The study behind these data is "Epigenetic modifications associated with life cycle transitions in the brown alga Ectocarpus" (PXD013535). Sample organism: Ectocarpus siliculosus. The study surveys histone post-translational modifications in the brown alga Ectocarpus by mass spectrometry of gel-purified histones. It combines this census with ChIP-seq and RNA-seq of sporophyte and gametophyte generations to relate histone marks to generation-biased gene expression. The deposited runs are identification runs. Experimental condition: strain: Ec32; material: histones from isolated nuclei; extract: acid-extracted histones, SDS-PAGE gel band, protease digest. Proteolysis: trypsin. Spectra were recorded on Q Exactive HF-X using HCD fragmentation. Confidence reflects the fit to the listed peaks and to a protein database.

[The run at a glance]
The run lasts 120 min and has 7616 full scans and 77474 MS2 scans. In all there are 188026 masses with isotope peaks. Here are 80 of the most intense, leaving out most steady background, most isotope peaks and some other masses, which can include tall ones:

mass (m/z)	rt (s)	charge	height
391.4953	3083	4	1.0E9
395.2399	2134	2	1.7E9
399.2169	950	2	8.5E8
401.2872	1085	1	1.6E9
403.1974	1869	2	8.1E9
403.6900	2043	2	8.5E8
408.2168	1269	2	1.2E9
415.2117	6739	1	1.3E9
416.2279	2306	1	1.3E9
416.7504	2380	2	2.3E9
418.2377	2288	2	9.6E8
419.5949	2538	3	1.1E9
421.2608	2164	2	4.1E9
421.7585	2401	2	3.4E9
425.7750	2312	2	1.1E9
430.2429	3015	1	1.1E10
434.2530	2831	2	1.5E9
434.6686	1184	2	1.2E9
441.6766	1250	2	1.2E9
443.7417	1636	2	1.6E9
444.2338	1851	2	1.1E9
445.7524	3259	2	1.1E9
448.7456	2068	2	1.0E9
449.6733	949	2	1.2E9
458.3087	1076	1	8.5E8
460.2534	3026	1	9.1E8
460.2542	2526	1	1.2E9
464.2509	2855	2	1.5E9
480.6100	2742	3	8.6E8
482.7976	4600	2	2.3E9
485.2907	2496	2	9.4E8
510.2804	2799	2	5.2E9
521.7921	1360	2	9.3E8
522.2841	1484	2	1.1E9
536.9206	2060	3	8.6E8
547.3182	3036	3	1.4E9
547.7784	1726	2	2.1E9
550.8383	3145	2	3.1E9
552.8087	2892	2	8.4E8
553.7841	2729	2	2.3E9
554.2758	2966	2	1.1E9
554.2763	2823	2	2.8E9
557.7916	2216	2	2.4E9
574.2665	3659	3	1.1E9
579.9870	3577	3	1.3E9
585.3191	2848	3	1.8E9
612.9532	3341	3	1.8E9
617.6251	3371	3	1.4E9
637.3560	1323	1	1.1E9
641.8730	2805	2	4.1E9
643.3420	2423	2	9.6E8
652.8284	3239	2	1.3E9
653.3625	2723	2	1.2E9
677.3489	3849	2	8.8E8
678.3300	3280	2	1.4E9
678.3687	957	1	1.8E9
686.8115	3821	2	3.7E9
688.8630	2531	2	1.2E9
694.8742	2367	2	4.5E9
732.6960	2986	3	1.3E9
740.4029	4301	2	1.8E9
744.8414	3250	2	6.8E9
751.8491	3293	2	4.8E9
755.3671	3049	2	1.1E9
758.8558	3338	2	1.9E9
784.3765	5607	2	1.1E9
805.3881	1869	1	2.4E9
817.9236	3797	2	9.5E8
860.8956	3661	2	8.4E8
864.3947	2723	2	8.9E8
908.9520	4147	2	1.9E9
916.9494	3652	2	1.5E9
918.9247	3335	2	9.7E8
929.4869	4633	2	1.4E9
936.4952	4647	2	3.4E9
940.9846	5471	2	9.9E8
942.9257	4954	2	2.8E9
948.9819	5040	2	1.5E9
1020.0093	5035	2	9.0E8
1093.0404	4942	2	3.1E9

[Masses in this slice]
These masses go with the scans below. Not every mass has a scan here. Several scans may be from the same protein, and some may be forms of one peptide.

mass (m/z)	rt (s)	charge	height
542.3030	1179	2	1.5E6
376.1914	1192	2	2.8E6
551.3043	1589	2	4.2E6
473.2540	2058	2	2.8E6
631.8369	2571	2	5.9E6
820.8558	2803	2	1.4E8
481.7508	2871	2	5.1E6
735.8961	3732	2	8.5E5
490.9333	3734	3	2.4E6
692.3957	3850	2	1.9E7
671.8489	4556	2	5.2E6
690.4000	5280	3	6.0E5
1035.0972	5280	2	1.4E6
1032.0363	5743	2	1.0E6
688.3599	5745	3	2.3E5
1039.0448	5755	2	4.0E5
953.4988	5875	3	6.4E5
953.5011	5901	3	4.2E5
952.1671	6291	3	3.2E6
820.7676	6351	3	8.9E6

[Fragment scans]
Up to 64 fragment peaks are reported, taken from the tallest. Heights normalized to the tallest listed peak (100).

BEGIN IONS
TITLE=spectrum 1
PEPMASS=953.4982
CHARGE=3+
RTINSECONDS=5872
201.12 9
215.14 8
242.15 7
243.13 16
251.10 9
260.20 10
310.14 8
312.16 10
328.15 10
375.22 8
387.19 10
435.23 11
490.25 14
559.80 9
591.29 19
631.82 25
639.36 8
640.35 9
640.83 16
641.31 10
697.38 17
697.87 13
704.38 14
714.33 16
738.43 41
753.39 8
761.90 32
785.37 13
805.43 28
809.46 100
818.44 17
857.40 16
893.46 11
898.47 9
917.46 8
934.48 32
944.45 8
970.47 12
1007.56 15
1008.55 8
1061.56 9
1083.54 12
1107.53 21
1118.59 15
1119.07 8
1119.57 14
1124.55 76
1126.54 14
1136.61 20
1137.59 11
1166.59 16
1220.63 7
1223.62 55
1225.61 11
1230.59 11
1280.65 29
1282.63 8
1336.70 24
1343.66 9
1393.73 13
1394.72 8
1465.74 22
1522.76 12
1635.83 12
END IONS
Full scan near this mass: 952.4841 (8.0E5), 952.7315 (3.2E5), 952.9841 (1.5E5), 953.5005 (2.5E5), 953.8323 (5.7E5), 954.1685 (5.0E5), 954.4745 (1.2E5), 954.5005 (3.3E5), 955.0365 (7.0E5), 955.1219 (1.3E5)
Proposed peptide: SGARPVAVAPTESGLELVW[Trp->Kynurenin]ETLTDDLK
Probability: 90%
Also possible: none
Source protein: Uncharacterized protein (Esi_0032_0001, D7FWZ9)
Matched peaks: y2 260.20; y3 375.22; y4 490.25; y5 591.29; y6 704.38; y7 805.43; y8 934.48; y9 1124.55; y11 1336.70; y12 1465.74; y14 1635.83; b7 639.36; b8 738.43; b9 809.46; b11 1007.56; b12 1136.61; b13 1223.62; b14 1280.65; b14++ 640.83; b15 1393.73; b15++ 697.38; b16 1522.76; b16++ 761.90; b17++ 818.44; y8-NH3 917.46; y9-NH3 1107.53; y21-NH3++ 1137.59; b12-H2O 1118.59; b12-NH3 1119.57; b12-H2O++ 559.80; b14-H2O++ 631.82; b16-NH3++ 753.39; internal TL 215.14; internal AVA 242.15; internal LE 243.13; internal PTE-H2O 310.14; internal PTE 328.15; internal ESGL 387.19

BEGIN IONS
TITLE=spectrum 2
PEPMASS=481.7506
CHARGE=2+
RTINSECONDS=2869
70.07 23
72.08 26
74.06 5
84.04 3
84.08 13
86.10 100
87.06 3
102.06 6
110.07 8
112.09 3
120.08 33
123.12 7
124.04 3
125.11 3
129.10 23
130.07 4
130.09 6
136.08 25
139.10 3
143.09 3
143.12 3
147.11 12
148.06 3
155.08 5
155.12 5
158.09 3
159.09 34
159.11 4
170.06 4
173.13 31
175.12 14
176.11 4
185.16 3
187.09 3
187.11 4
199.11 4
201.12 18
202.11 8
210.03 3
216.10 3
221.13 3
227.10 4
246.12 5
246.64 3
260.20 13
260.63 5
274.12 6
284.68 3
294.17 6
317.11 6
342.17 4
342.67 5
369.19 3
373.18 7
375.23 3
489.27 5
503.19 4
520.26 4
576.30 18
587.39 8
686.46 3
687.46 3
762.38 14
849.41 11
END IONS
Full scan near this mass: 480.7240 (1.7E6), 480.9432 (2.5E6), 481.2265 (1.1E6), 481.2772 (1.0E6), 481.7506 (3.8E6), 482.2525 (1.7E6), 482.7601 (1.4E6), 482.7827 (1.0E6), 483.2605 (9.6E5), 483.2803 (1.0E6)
Proposed peptide: LSWSNDLK
Probability: 99%
Also possible: none
Source protein: Ankyrin repeat domain protein (Esi_0169_0059, D7FMG7)
Matched peaks: y1 147.11; y2 260.20; y3 375.23; y4 489.27; y5 576.30; y6 762.38; y7 849.41; b2 201.12; y1-H2O 129.10; y1-NH3 130.09; y6-NH3++ 373.18; b3-H2O 369.19; a2 173.13; internal SW-CO 246.12; internal SW 274.12; internal SND 317.11; internal WSND 503.19; imm(K-NH3) 84.08; imm(L/I) 86.10; imm(N) 87.06; imm(W) 159.09

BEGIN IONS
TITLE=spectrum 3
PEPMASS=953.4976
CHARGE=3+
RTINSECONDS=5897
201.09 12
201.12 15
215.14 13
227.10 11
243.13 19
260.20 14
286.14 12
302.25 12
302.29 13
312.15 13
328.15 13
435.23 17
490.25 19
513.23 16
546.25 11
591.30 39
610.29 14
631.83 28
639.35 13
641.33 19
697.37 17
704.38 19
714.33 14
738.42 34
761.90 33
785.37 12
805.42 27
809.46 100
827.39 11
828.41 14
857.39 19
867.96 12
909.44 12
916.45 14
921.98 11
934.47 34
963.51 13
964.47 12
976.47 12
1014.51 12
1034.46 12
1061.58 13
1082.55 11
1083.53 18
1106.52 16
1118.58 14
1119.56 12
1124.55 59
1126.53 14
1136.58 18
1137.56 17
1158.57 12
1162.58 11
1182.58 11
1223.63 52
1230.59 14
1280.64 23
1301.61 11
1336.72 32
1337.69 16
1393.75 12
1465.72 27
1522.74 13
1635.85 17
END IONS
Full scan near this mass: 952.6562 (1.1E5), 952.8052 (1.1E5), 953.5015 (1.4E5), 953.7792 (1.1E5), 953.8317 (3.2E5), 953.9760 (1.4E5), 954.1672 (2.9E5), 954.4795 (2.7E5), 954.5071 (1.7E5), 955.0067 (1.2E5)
Same precursor as scan 1 and at about the same time. The peaks in common include that scan's y4, y5, y6, y7, y8, y9, y11 and y12.
Proposed peptide: SGARPVAVAPTESGLELVW[Trp->Kynurenin]ETLTDDLK
Probability: 90%
Also possible: none
Source protein: Uncharacterized protein (Esi_0032_0001, D7FWZ9)
Matched peaks: y2 260.20; y4 490.25; y5 591.30; y6 704.38; y7 805.42; y8 934.47; y9 1124.55; y11 1336.72; y12 1465.72; b7 639.35; b8 738.42; b9 809.46; b12 1136.58; b13 1223.63; b14 1280.64; b15 1393.75; b15++ 697.37; b16++ 761.90; b17 1635.85; b18++ 867.96; y8-H2O 916.45; y9-H2O 1106.52; y21-NH3++ 1137.56; b12-H2O 1118.58; b12-NH3 1119.56; b14-H2O++ 631.83; internal TL 215.14; internal LE 243.13; internal PTE 328.15

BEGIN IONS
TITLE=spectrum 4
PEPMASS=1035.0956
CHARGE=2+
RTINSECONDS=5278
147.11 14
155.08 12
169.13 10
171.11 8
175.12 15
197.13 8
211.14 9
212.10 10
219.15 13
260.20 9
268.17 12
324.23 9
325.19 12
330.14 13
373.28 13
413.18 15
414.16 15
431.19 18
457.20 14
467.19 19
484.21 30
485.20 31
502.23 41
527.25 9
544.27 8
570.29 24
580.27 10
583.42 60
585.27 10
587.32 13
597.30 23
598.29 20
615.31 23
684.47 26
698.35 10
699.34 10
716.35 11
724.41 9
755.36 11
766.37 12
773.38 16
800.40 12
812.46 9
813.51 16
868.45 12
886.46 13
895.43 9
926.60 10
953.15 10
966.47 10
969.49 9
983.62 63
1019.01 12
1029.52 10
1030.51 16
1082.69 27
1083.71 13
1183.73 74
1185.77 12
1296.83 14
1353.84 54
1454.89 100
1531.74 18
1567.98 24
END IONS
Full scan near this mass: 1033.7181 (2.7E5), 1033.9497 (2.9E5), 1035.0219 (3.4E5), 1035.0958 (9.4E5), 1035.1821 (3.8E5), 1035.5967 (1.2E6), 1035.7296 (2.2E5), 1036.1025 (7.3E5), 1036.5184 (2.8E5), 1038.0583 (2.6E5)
Proposed peptide: ATGSNAITGITVGLETPILIK
Probability: 99%
Also possible: none
Source protein: Ankyrin repeat domain protein (Esi_0169_0059, D7FMG7)
Matched peaks: y1 147.11; y2 260.20; y3 373.28; y5 583.42; y6 684.47; y7 813.51; y8 926.60; y9 983.62; y10 1082.69; y11 1183.73; y12 1296.83; y13 1353.84; y14 1454.89; y15 1567.98; b5 431.19; b6 502.23; b7 615.31; b8 716.35; b9 773.38; b10 886.46; b2-H2O 155.08; b3-H2O 212.10; b5-H2O 413.18; b5-NH3 414.16; b6-H2O 484.21; b6-NH3 485.20; b7-H2O 597.30; b7-NH3 598.29; b8-H2O 698.35; b8-NH3 699.34; b9-H2O 755.36; b10-H2O 868.45; b11-H2O 969.49; a7 587.32; internal GI 171.11; internal PI 211.14; internal PIL 324.23

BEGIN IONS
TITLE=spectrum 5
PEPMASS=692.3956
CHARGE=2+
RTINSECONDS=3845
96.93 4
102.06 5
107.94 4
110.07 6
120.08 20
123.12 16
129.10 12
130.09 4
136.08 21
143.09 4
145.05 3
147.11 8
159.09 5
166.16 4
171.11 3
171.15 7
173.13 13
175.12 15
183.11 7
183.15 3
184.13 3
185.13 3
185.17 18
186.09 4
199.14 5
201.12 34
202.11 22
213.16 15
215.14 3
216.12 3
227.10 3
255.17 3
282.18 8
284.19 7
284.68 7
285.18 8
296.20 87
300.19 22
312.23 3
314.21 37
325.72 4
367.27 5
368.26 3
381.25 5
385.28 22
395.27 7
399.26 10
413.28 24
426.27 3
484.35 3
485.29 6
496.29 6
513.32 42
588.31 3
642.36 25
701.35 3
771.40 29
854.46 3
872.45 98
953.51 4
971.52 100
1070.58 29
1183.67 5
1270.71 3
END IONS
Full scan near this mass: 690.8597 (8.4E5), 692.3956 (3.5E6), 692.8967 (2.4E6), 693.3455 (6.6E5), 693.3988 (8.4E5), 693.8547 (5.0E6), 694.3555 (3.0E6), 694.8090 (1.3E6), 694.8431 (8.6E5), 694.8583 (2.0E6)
Proposed peptide: LSLVVTEEPAGIR
Probability: 99%
Also possible: none
Source protein: Uncharacterized protein (Esi_0032_0001, D7FWZ9)
Matched peaks: y1 175.12; y5 513.32; y6 642.36; y7 771.40; y8 872.45; y9 971.52; y10 1070.58; y11 1183.67; b2 201.12; b3 314.21; b4 413.28; y5-NH3 496.29; y9-H2O 953.51; b2-H2O 183.11; b3-H2O 296.20; b4-H2O 395.27; a2 173.13; a4 385.28; internal GI 171.11; internal VV-CO 171.15; internal LV-CO 185.17; internal VV 199.14; internal LV 213.16; internal EP 227.10; internal SLV-H2O 282.18; internal SLV 300.19; internal LVV 312.23; internal SLVV 399.26; imm(E) 102.06

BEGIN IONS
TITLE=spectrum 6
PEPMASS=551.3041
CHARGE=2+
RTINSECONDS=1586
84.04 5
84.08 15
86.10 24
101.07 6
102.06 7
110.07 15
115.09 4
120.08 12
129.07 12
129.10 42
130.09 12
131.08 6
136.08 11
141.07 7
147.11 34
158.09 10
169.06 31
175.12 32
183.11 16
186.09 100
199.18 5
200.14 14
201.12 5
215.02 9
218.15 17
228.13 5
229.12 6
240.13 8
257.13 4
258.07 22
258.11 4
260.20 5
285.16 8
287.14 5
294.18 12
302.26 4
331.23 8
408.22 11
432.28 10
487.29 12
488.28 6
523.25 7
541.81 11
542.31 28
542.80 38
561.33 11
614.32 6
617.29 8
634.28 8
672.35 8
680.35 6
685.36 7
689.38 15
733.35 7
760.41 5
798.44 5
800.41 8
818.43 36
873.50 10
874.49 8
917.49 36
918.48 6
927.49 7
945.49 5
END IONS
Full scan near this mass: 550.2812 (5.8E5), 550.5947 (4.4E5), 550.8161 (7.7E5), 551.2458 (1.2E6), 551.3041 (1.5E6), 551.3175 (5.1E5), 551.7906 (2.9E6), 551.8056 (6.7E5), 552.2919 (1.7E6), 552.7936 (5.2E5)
Proposed peptide: RASVAEAIER
Probability: 98%
Also possible: none
Source protein: Uncharacterized protein (Esi_0032_0001, D7FWZ9)
Matched peaks: y1 175.12; y4 488.28; y9 945.49; b6 614.32; b7 685.36; b8 798.44; b9 927.49; y1-NH3 158.09; y2-NH3 287.14; precursor-H2O++ 542.31; precursor-NH3++ 542.80; imm(E-H2O) 84.04; imm(L/I) 86.10; imm(E) 102.06
Further peaks fit a co-eluting peptide: GQVEQETLAK, charge 2, m/z 551.79; its peaks: y1 147.11; b2 186.09; y2 218.15; b3 285.16; y3 331.23; y4 432.28; y5 561.33; y6 689.38; y7 818.43; y8 917.49

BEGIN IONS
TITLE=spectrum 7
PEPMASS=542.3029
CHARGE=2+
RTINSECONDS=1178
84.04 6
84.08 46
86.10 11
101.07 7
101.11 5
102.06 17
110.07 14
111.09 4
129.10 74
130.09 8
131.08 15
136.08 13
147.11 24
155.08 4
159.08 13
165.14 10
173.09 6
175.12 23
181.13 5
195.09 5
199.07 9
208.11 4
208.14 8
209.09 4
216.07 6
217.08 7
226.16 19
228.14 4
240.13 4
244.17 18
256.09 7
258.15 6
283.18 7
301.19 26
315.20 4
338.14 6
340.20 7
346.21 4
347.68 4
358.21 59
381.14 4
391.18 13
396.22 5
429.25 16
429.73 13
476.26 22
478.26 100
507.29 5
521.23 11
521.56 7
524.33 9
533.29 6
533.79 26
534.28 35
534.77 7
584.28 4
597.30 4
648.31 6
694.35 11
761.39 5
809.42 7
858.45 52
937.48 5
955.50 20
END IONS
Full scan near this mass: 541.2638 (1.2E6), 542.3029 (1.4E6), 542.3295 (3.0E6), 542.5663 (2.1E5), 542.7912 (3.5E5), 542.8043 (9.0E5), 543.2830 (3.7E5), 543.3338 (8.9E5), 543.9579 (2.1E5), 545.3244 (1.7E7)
Proposed peptide: KPPLC[Propionamide]QAQK
Probability: 75%
Also possible: none
Source protein: Ankyrin repeat domain protein (Esi_0169_0059, D7FMG7), if the peptide is right
Matched peaks: y1 147.11; y3 346.21; y5 648.31; y6 761.39; y7 858.45; y7++ 429.73; y8 955.50; y8++ 478.26; b2 226.16; y1-H2O 129.10; y1-NH3 130.09; y2-NH3 258.15; b2-H2O 208.14; a1 101.11; precursor-NH3++ 533.79; internal PLC[Propionamide]QA 584.28; imm(Q-NH3) 84.04; imm(K-NH3) 84.08; imm(L/I) 86.10; imm(Q) 101.07

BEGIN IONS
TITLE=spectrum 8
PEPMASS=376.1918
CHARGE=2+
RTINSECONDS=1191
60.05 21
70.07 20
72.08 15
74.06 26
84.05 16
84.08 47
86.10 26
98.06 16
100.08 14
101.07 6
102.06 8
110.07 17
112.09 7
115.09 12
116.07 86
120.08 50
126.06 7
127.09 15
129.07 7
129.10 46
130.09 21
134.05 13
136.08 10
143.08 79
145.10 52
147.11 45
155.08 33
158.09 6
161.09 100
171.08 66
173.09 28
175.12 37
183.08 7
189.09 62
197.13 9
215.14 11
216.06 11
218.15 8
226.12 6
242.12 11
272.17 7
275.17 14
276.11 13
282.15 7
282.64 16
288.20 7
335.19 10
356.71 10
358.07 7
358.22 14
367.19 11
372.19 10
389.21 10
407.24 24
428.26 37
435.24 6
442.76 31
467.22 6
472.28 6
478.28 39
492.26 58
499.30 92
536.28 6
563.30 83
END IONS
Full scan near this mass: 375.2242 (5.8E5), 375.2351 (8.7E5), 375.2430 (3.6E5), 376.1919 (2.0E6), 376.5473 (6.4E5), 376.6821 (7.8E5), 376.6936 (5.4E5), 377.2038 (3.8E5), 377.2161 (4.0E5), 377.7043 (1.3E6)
Proposed peptide: STAGM[Oxidation]LR
Probability: 99%
Also possible: none
Source protein: Uncharacterized protein (Esi_0032_0001, D7FWZ9)
Matched peaks: y1 175.12; y2 288.20; y3 435.24; y4 492.26; y5 563.30; y5++ 282.15; b2 189.09; y1-NH3 158.09; y4-CH4SO 428.26; y5-CH4SO 499.30; b2-H2O 171.08; b3-H2O 242.12; a1 60.05; a2 161.09; precursor-H2O++ 367.19; imm(T) 74.06; imm(L/I) 86.10; imm(R-NH3) 112.09

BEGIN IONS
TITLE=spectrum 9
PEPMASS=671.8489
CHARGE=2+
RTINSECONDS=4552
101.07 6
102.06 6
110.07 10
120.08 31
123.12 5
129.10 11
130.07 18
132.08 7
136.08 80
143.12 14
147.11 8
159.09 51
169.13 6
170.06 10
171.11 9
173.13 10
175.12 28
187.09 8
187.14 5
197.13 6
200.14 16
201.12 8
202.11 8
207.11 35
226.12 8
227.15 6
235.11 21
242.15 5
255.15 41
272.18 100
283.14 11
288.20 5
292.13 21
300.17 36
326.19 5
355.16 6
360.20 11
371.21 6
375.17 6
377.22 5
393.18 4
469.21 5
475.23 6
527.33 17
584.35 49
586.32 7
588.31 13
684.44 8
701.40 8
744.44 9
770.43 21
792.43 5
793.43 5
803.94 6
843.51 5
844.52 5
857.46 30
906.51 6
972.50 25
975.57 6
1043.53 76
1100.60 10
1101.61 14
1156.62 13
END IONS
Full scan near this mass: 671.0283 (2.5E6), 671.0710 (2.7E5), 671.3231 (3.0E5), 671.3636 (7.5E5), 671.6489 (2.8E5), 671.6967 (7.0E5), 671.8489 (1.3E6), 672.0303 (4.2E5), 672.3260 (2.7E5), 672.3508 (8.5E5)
Proposed peptide: WLADSWGPAALR
Probability: 99%
Also possible: none
Source protein: Uncharacterized protein (Esi_0032_0001, D7FWZ9)
Matched peaks: y1 175.12; y2 288.20; y5 527.33; y6 584.35; y7 770.43; y8 857.46; y9 972.50; y10 1043.53; y11 1156.62; b2 300.17; b3 371.21; a2 272.18; internal GPA 226.12; imm(W) 159.09

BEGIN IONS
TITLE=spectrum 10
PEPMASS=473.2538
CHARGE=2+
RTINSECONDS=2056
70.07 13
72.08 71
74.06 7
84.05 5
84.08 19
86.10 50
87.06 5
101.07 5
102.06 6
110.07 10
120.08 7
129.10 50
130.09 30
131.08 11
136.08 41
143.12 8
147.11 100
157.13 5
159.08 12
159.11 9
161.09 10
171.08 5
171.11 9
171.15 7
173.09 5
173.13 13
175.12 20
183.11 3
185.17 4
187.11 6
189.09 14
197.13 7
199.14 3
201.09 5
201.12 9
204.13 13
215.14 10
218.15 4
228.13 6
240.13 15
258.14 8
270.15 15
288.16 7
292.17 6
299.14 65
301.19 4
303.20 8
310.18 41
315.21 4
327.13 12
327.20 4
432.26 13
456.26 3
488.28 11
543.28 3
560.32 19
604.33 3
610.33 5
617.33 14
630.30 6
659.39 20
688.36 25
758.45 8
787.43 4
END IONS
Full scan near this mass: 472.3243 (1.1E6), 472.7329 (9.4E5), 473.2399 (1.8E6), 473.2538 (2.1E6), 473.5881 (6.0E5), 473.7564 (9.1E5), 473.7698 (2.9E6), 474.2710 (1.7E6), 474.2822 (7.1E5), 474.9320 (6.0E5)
Proposed peptide: ASVAEAIER
Probability: 99%
Also possible: none
Source protein: Uncharacterized protein (Esi_0032_0001, D7FWZ9)
Matched peaks: y1 175.12; y4 488.28; y5 617.33; y6 688.36; y7 787.43; b2 159.08; b3 258.14; b3-H2O 240.13; a2 131.08; imm(V) 72.08; imm(E-H2O) 84.05; imm(L/I) 86.10; imm(E) 102.06
Further peaks fit a co-eluting peptide: TSVVQGLSR, charge 2, m/z 473.77; its peaks: b2 189.09; b3 288.16; y4 432.26; y5 560.32; y6 659.39; y7 758.45

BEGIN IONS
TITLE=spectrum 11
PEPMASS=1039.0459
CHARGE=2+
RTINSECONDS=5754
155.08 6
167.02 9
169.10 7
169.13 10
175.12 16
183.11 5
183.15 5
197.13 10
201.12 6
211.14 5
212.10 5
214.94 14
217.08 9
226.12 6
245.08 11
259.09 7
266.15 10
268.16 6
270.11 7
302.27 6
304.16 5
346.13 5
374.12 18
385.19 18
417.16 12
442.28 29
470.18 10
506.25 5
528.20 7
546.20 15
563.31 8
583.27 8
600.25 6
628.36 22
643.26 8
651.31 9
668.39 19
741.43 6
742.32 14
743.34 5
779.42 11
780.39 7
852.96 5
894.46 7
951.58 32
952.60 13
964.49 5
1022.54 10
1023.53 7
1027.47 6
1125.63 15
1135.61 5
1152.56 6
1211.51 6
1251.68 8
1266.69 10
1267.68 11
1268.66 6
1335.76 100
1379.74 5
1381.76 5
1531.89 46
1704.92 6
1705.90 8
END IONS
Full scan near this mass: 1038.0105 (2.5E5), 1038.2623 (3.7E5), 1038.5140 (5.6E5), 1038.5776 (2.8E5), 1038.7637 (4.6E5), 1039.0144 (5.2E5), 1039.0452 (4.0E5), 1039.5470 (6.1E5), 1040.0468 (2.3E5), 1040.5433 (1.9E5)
Proposed peptide: ATDEEPVPLC[Propionamide]PLLWPVAR
Probability: 90%
Also possible: none
Source protein: Ankyrin repeat domain protein (Esi_0169_0059, D7FMG7)
Matched peaks: y1 175.12; y4 442.28; y5 628.36; y6 741.43; y8 951.58; y9 1125.63; y9++ 563.31; y11 1335.76; y11++ 668.39; y13 1531.89; b4 417.16; b5 546.20; b6 643.26; b7 742.32; b2-H2O 155.08; b3-H2O 270.11; b5-H2O 528.20; internal PV-CO 169.13; internal PL-CO 183.15; internal PV 197.13; internal PL 211.14; internal TD 217.08; internal DE 245.08; internal EE 259.09; internal PVA 268.16; internal TDE 346.13; internal DEE 374.12

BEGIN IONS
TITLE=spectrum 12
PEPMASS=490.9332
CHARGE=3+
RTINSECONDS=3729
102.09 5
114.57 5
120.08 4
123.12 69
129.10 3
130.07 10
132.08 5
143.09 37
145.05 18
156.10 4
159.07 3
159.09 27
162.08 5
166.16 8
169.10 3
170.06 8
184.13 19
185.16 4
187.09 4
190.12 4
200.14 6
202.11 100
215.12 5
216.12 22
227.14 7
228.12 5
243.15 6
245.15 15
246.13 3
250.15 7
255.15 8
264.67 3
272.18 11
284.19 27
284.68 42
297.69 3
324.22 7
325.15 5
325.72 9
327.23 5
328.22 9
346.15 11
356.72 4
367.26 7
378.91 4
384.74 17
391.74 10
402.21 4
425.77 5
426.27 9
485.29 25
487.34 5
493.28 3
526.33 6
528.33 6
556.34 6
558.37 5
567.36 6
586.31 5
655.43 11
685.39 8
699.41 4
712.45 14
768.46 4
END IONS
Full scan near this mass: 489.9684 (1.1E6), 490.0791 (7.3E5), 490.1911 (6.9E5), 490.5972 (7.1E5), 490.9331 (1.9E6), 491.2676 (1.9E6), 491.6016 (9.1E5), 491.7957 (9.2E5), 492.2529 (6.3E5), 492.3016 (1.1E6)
Proposed peptide: WLADSWGPAALRK
Probability: 90%
Also possible: none
Source protein: Uncharacterized protein (Esi_0032_0001, D7FWZ9)
Matched peaks: y5 558.37; y6 655.43; y6++ 328.22; y7 712.45; y7++ 356.72; y9++ 493.28; y11++ 586.31; y1-H2O 129.10; y3-NH3++ 200.14; a2 272.18; imm(W) 159.09

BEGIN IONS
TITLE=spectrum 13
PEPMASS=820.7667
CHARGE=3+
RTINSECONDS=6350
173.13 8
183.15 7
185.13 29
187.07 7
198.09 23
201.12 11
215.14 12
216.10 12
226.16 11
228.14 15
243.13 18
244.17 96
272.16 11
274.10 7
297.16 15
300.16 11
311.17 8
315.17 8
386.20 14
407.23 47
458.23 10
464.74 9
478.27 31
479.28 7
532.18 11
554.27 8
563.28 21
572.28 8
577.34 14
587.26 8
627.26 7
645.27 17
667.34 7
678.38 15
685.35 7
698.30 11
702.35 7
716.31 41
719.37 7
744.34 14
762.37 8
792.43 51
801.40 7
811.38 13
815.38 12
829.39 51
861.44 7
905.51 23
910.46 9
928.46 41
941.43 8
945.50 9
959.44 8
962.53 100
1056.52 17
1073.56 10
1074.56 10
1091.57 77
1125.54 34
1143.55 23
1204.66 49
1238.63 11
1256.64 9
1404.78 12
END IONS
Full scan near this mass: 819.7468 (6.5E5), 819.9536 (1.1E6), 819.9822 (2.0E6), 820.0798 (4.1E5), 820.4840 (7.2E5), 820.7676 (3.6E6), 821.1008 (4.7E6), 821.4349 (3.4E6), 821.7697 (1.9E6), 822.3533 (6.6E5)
Proposed peptide: ALSGEEEIVQSLLEGINTVAYPK
Probability: 99%
Also possible: none
Source protein: Uncharacterized protein (Esi_0032_0001, D7FWZ9)
Matched peaks: y2 244.17; y3 407.23; y4 478.27; y5 577.34; y6 678.38; y7 792.43; y8 905.51; y9 962.53; y10 1091.57; y11 1204.66; y13 1404.78; b2 185.13; b3 272.16; b5 458.23; b7 716.31; b8 829.39; b9 928.46; b10 1056.52; b11 1143.55; b12 1256.64; y2-H2O 226.16; y9-NH3 945.50; y10-H2O 1073.56; y10-NH3 1074.56; b4-H2O 311.17; b7-H2O 698.30; b8-H2O 811.38; b9-H2O 910.46; b11-H2O 1125.54; b12-H2O 1238.63; a8 801.40; internal LS-CO 173.13; internal GE 187.07; internal QS-H2O 198.09; internal LS 201.12; internal EI-CO 215.14; internal QS 216.10; internal VQ 228.14; internal EI 243.13; internal SGE 274.10; internal VQS-H2O 297.16; internal LEG 300.16; internal VQS 315.17; internal GINT 386.20

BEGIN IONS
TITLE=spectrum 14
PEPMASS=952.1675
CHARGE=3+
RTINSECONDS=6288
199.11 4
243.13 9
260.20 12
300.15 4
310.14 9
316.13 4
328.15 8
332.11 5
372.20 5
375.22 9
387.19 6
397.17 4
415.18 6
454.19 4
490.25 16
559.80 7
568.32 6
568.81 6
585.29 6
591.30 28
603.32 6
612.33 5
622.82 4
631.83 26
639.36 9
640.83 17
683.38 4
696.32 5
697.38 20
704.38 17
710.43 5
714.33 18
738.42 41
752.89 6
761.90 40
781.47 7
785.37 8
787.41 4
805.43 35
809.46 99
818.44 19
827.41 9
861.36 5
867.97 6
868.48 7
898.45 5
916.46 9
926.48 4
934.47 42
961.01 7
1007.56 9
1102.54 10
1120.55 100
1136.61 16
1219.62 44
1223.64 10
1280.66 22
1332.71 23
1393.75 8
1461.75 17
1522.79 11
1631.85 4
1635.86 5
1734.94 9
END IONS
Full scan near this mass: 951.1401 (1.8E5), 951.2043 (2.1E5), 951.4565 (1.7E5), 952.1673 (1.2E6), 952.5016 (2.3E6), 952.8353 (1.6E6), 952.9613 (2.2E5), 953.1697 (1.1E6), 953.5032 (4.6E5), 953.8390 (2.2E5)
Against scan 3, the neutral mass is about 3.99 Da lighter. Shared peaks include scan 3's b17, b18++, y2, y4, y5, y6, y7 and y8. Shifted by that mass: that scan's y9 to 1120.55, y11 to 1332.71, y12 to 1461.75.
Proposed peptide: SGARPVAVAPTESGLELVWETLTDDLK
Probability: 99%
Also possible: none
Source protein: Uncharacterized protein (Esi_0032_0001, D7FWZ9)
Matched peaks: y2 260.20; y3 375.22; y4 490.25; y5 591.30; y6 704.38; y7 805.43; y8 934.47; y9 1120.55; y10 1219.62; y11 1332.71; y12 1461.75; y14 1631.85; b4 372.20; b6 568.32; b7 639.36; b8 738.42; b9 809.46; b11 1007.56; b12 1136.61; b12++ 568.81; b13 1223.64; b13++ 612.33; b14 1280.66; b14++ 640.83; b15 1393.75; b15++ 697.38; b16 1522.79; b16++ 761.90; b17 1635.86; b17++ 818.44; b18 1734.94; b18++ 867.97; b19++ 961.01; y7-H2O 787.41; y8-H2O 916.46; y9-H2O 1102.54; b12-H2O++ 559.80; b13-H2O++ 603.32; b14-H2O++ 631.83; b16-H2O++ 752.89; a8 710.43; a9 781.47; internal PT 199.11; internal LE 243.13; internal GLE 300.15; internal PTE-H2O 310.14; internal WE 316.13; internal PTE 328.15; internal TDD 332.11; internal ESGL 387.19; internal PTES 415.18; internal PTESGL 585.29; b18++ isotope 868.48

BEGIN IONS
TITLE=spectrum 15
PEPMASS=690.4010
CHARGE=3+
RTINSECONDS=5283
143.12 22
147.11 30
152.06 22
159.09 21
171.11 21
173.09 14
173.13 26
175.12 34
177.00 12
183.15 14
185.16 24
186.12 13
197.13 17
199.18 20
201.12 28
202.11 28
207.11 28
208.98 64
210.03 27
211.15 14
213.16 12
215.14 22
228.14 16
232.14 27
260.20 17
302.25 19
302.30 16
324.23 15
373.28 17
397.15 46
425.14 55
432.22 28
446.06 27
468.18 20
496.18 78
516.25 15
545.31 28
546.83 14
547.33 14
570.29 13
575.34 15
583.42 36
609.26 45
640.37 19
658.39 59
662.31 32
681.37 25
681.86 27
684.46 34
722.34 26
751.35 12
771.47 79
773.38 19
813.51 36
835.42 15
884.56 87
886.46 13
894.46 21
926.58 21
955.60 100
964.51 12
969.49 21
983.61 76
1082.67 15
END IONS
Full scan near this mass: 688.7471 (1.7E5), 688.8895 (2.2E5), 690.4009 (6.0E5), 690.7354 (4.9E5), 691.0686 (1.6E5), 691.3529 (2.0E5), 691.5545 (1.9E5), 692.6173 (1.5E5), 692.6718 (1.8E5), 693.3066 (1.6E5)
Same neutral mass as scan 4, in a different charge state and at about the same time. Recurring here: scan 4's b10, y1, y2, y3, y5, y6, y7 and y9.
Proposed peptide: ATGSNAITGITVGLETPILIK
Probability: 99%
Also possible: none
Source protein: Ankyrin repeat domain protein (Esi_0169_0059, D7FMG7)
Matched peaks: y1 147.11; y2 260.20; y3 373.28; y5 583.42; y6 684.46; y7 813.51; y9 983.61; b2 173.09; b9 773.38; b10 886.46

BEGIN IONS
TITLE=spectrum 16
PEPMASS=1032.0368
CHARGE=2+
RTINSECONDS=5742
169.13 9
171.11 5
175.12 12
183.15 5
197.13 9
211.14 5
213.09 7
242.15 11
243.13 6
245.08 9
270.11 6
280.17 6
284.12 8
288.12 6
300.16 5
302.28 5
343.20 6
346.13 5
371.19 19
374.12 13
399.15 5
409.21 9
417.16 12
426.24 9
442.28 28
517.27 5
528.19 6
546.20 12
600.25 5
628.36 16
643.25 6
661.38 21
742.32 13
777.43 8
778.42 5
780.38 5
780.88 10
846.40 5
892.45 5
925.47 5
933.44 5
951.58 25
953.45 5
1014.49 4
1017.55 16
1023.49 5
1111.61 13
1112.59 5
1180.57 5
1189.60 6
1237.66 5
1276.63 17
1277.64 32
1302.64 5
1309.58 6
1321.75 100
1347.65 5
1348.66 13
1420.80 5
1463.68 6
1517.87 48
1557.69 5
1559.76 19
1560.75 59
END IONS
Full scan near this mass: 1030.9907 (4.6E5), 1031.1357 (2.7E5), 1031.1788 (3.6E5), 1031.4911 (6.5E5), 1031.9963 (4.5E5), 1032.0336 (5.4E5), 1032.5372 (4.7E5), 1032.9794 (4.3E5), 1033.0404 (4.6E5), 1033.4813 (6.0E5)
Relative to scan 11, this peptide measures about 14.02 Da lighter. Recurring here: that scan's b4, b5, b6, b7, y1, y4, y5 and y8. Moved by the same mass, divided by the ion's charge: scan 11's y9 to 1111.61, y11 to 1321.75, y11++ to 661.38, y13 to 1517.87.
Proposed peptide: ATDEEPVPLC[Carbamidomethyl]PLLWPVAR
Probability: 99%
Also possible: none
Source protein: Ankyrin repeat domain protein (Esi_0169_0059, D7FMG7)
Matched peaks: y1 175.12; y4 442.28; y5 628.36; y8 951.58; y9 1111.61; y11 1321.75; y11++ 661.38; y13 1517.87; b3 288.12; b4 417.16; b5 546.20; b6 643.25; b7 742.32; b3-H2O 270.11; b4-H2O 399.15; b5-H2O 528.19; internal PV-CO 169.13; internal VA 171.11; internal PL-CO 183.15; internal PV 197.13; internal PL 211.14; internal DE 245.08; internal TDE 346.13; internal DEE 374.12

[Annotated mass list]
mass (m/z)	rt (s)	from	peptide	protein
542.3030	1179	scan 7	KPPLC[Propionamide]QAQK (uncertain)	Ankyrin repeat domain protein (D7FMG7), if the peptide is right
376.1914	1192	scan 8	STAGM[Oxidation]LR	Uncharacterized protein (D7FWZ9)
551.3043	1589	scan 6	RASVAEAIER	Uncharacterized protein (D7FWZ9)
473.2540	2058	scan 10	ASVAEAIER	Uncharacterized protein (D7FWZ9)
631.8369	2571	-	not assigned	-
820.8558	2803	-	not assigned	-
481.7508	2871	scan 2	LSWSNDLK	Ankyrin repeat domain protein (D7FMG7)
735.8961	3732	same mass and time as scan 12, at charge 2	WLADSWGPAALRK	Uncharacterized protein (D7FWZ9)
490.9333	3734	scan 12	WLADSWGPAALRK	Uncharacterized protein (D7FWZ9)
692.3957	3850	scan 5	LSLVVTEEPAGIR	Uncharacterized protein (D7FWZ9)
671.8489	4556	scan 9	WLADSWGPAALR	Uncharacterized protein (D7FWZ9)
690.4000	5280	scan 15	ATGSNAITGITVGLETPILIK	Ankyrin repeat domain protein (D7FMG7)
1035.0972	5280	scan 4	ATGSNAITGITVGLETPILIK	Ankyrin repeat domain protein (D7FMG7)
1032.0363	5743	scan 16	ATDEEPVPLC[Carbamidomethyl]PLLWPVAR	Ankyrin repeat domain protein (D7FMG7)
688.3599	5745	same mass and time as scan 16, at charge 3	ATDEEPVPLC[Carbamidomethyl]PLLWPVAR	Ankyrin repeat domain protein (D7FMG7)
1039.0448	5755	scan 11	ATDEEPVPLC[Propionamide]PLLWPVAR	Ankyrin repeat domain protein (D7FMG7)
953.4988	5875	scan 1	SGARPVAVAPTESGLELVW[Trp->Kynurenin]ETLTDDLK	Uncharacterized protein (D7FWZ9)
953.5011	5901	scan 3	SGARPVAVAPTESGLELVW[Trp->Kynurenin]ETLTDDLK	Uncharacterized protein (D7FWZ9)
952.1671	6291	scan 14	SGARPVAVAPTESGLELVWETLTDDLK	Uncharacterized protein (D7FWZ9)
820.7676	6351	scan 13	ALSGEEEIVQSLLEGINTVAYPK	Uncharacterized protein (D7FWZ9)

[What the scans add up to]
- Scans 1, 3, 5, 6, 8, 9, 10, 12, 13 and 14: 8 peptides of Uncharacterized protein (Esi_0032_0001, D7FWZ9). These scans cover residues 58-67, 127-173, 180-192 and 206-228 of its 260 residues.
- Scans 2, 4, 11, 15 and 16: 3 peptides of Ankyrin repeat domain protein (Esi_0169_0059, D7FMG7). These scans cover residues 396-403, 415-435 and 507-524 of its 1037 residues. Scan 7 may belong here too.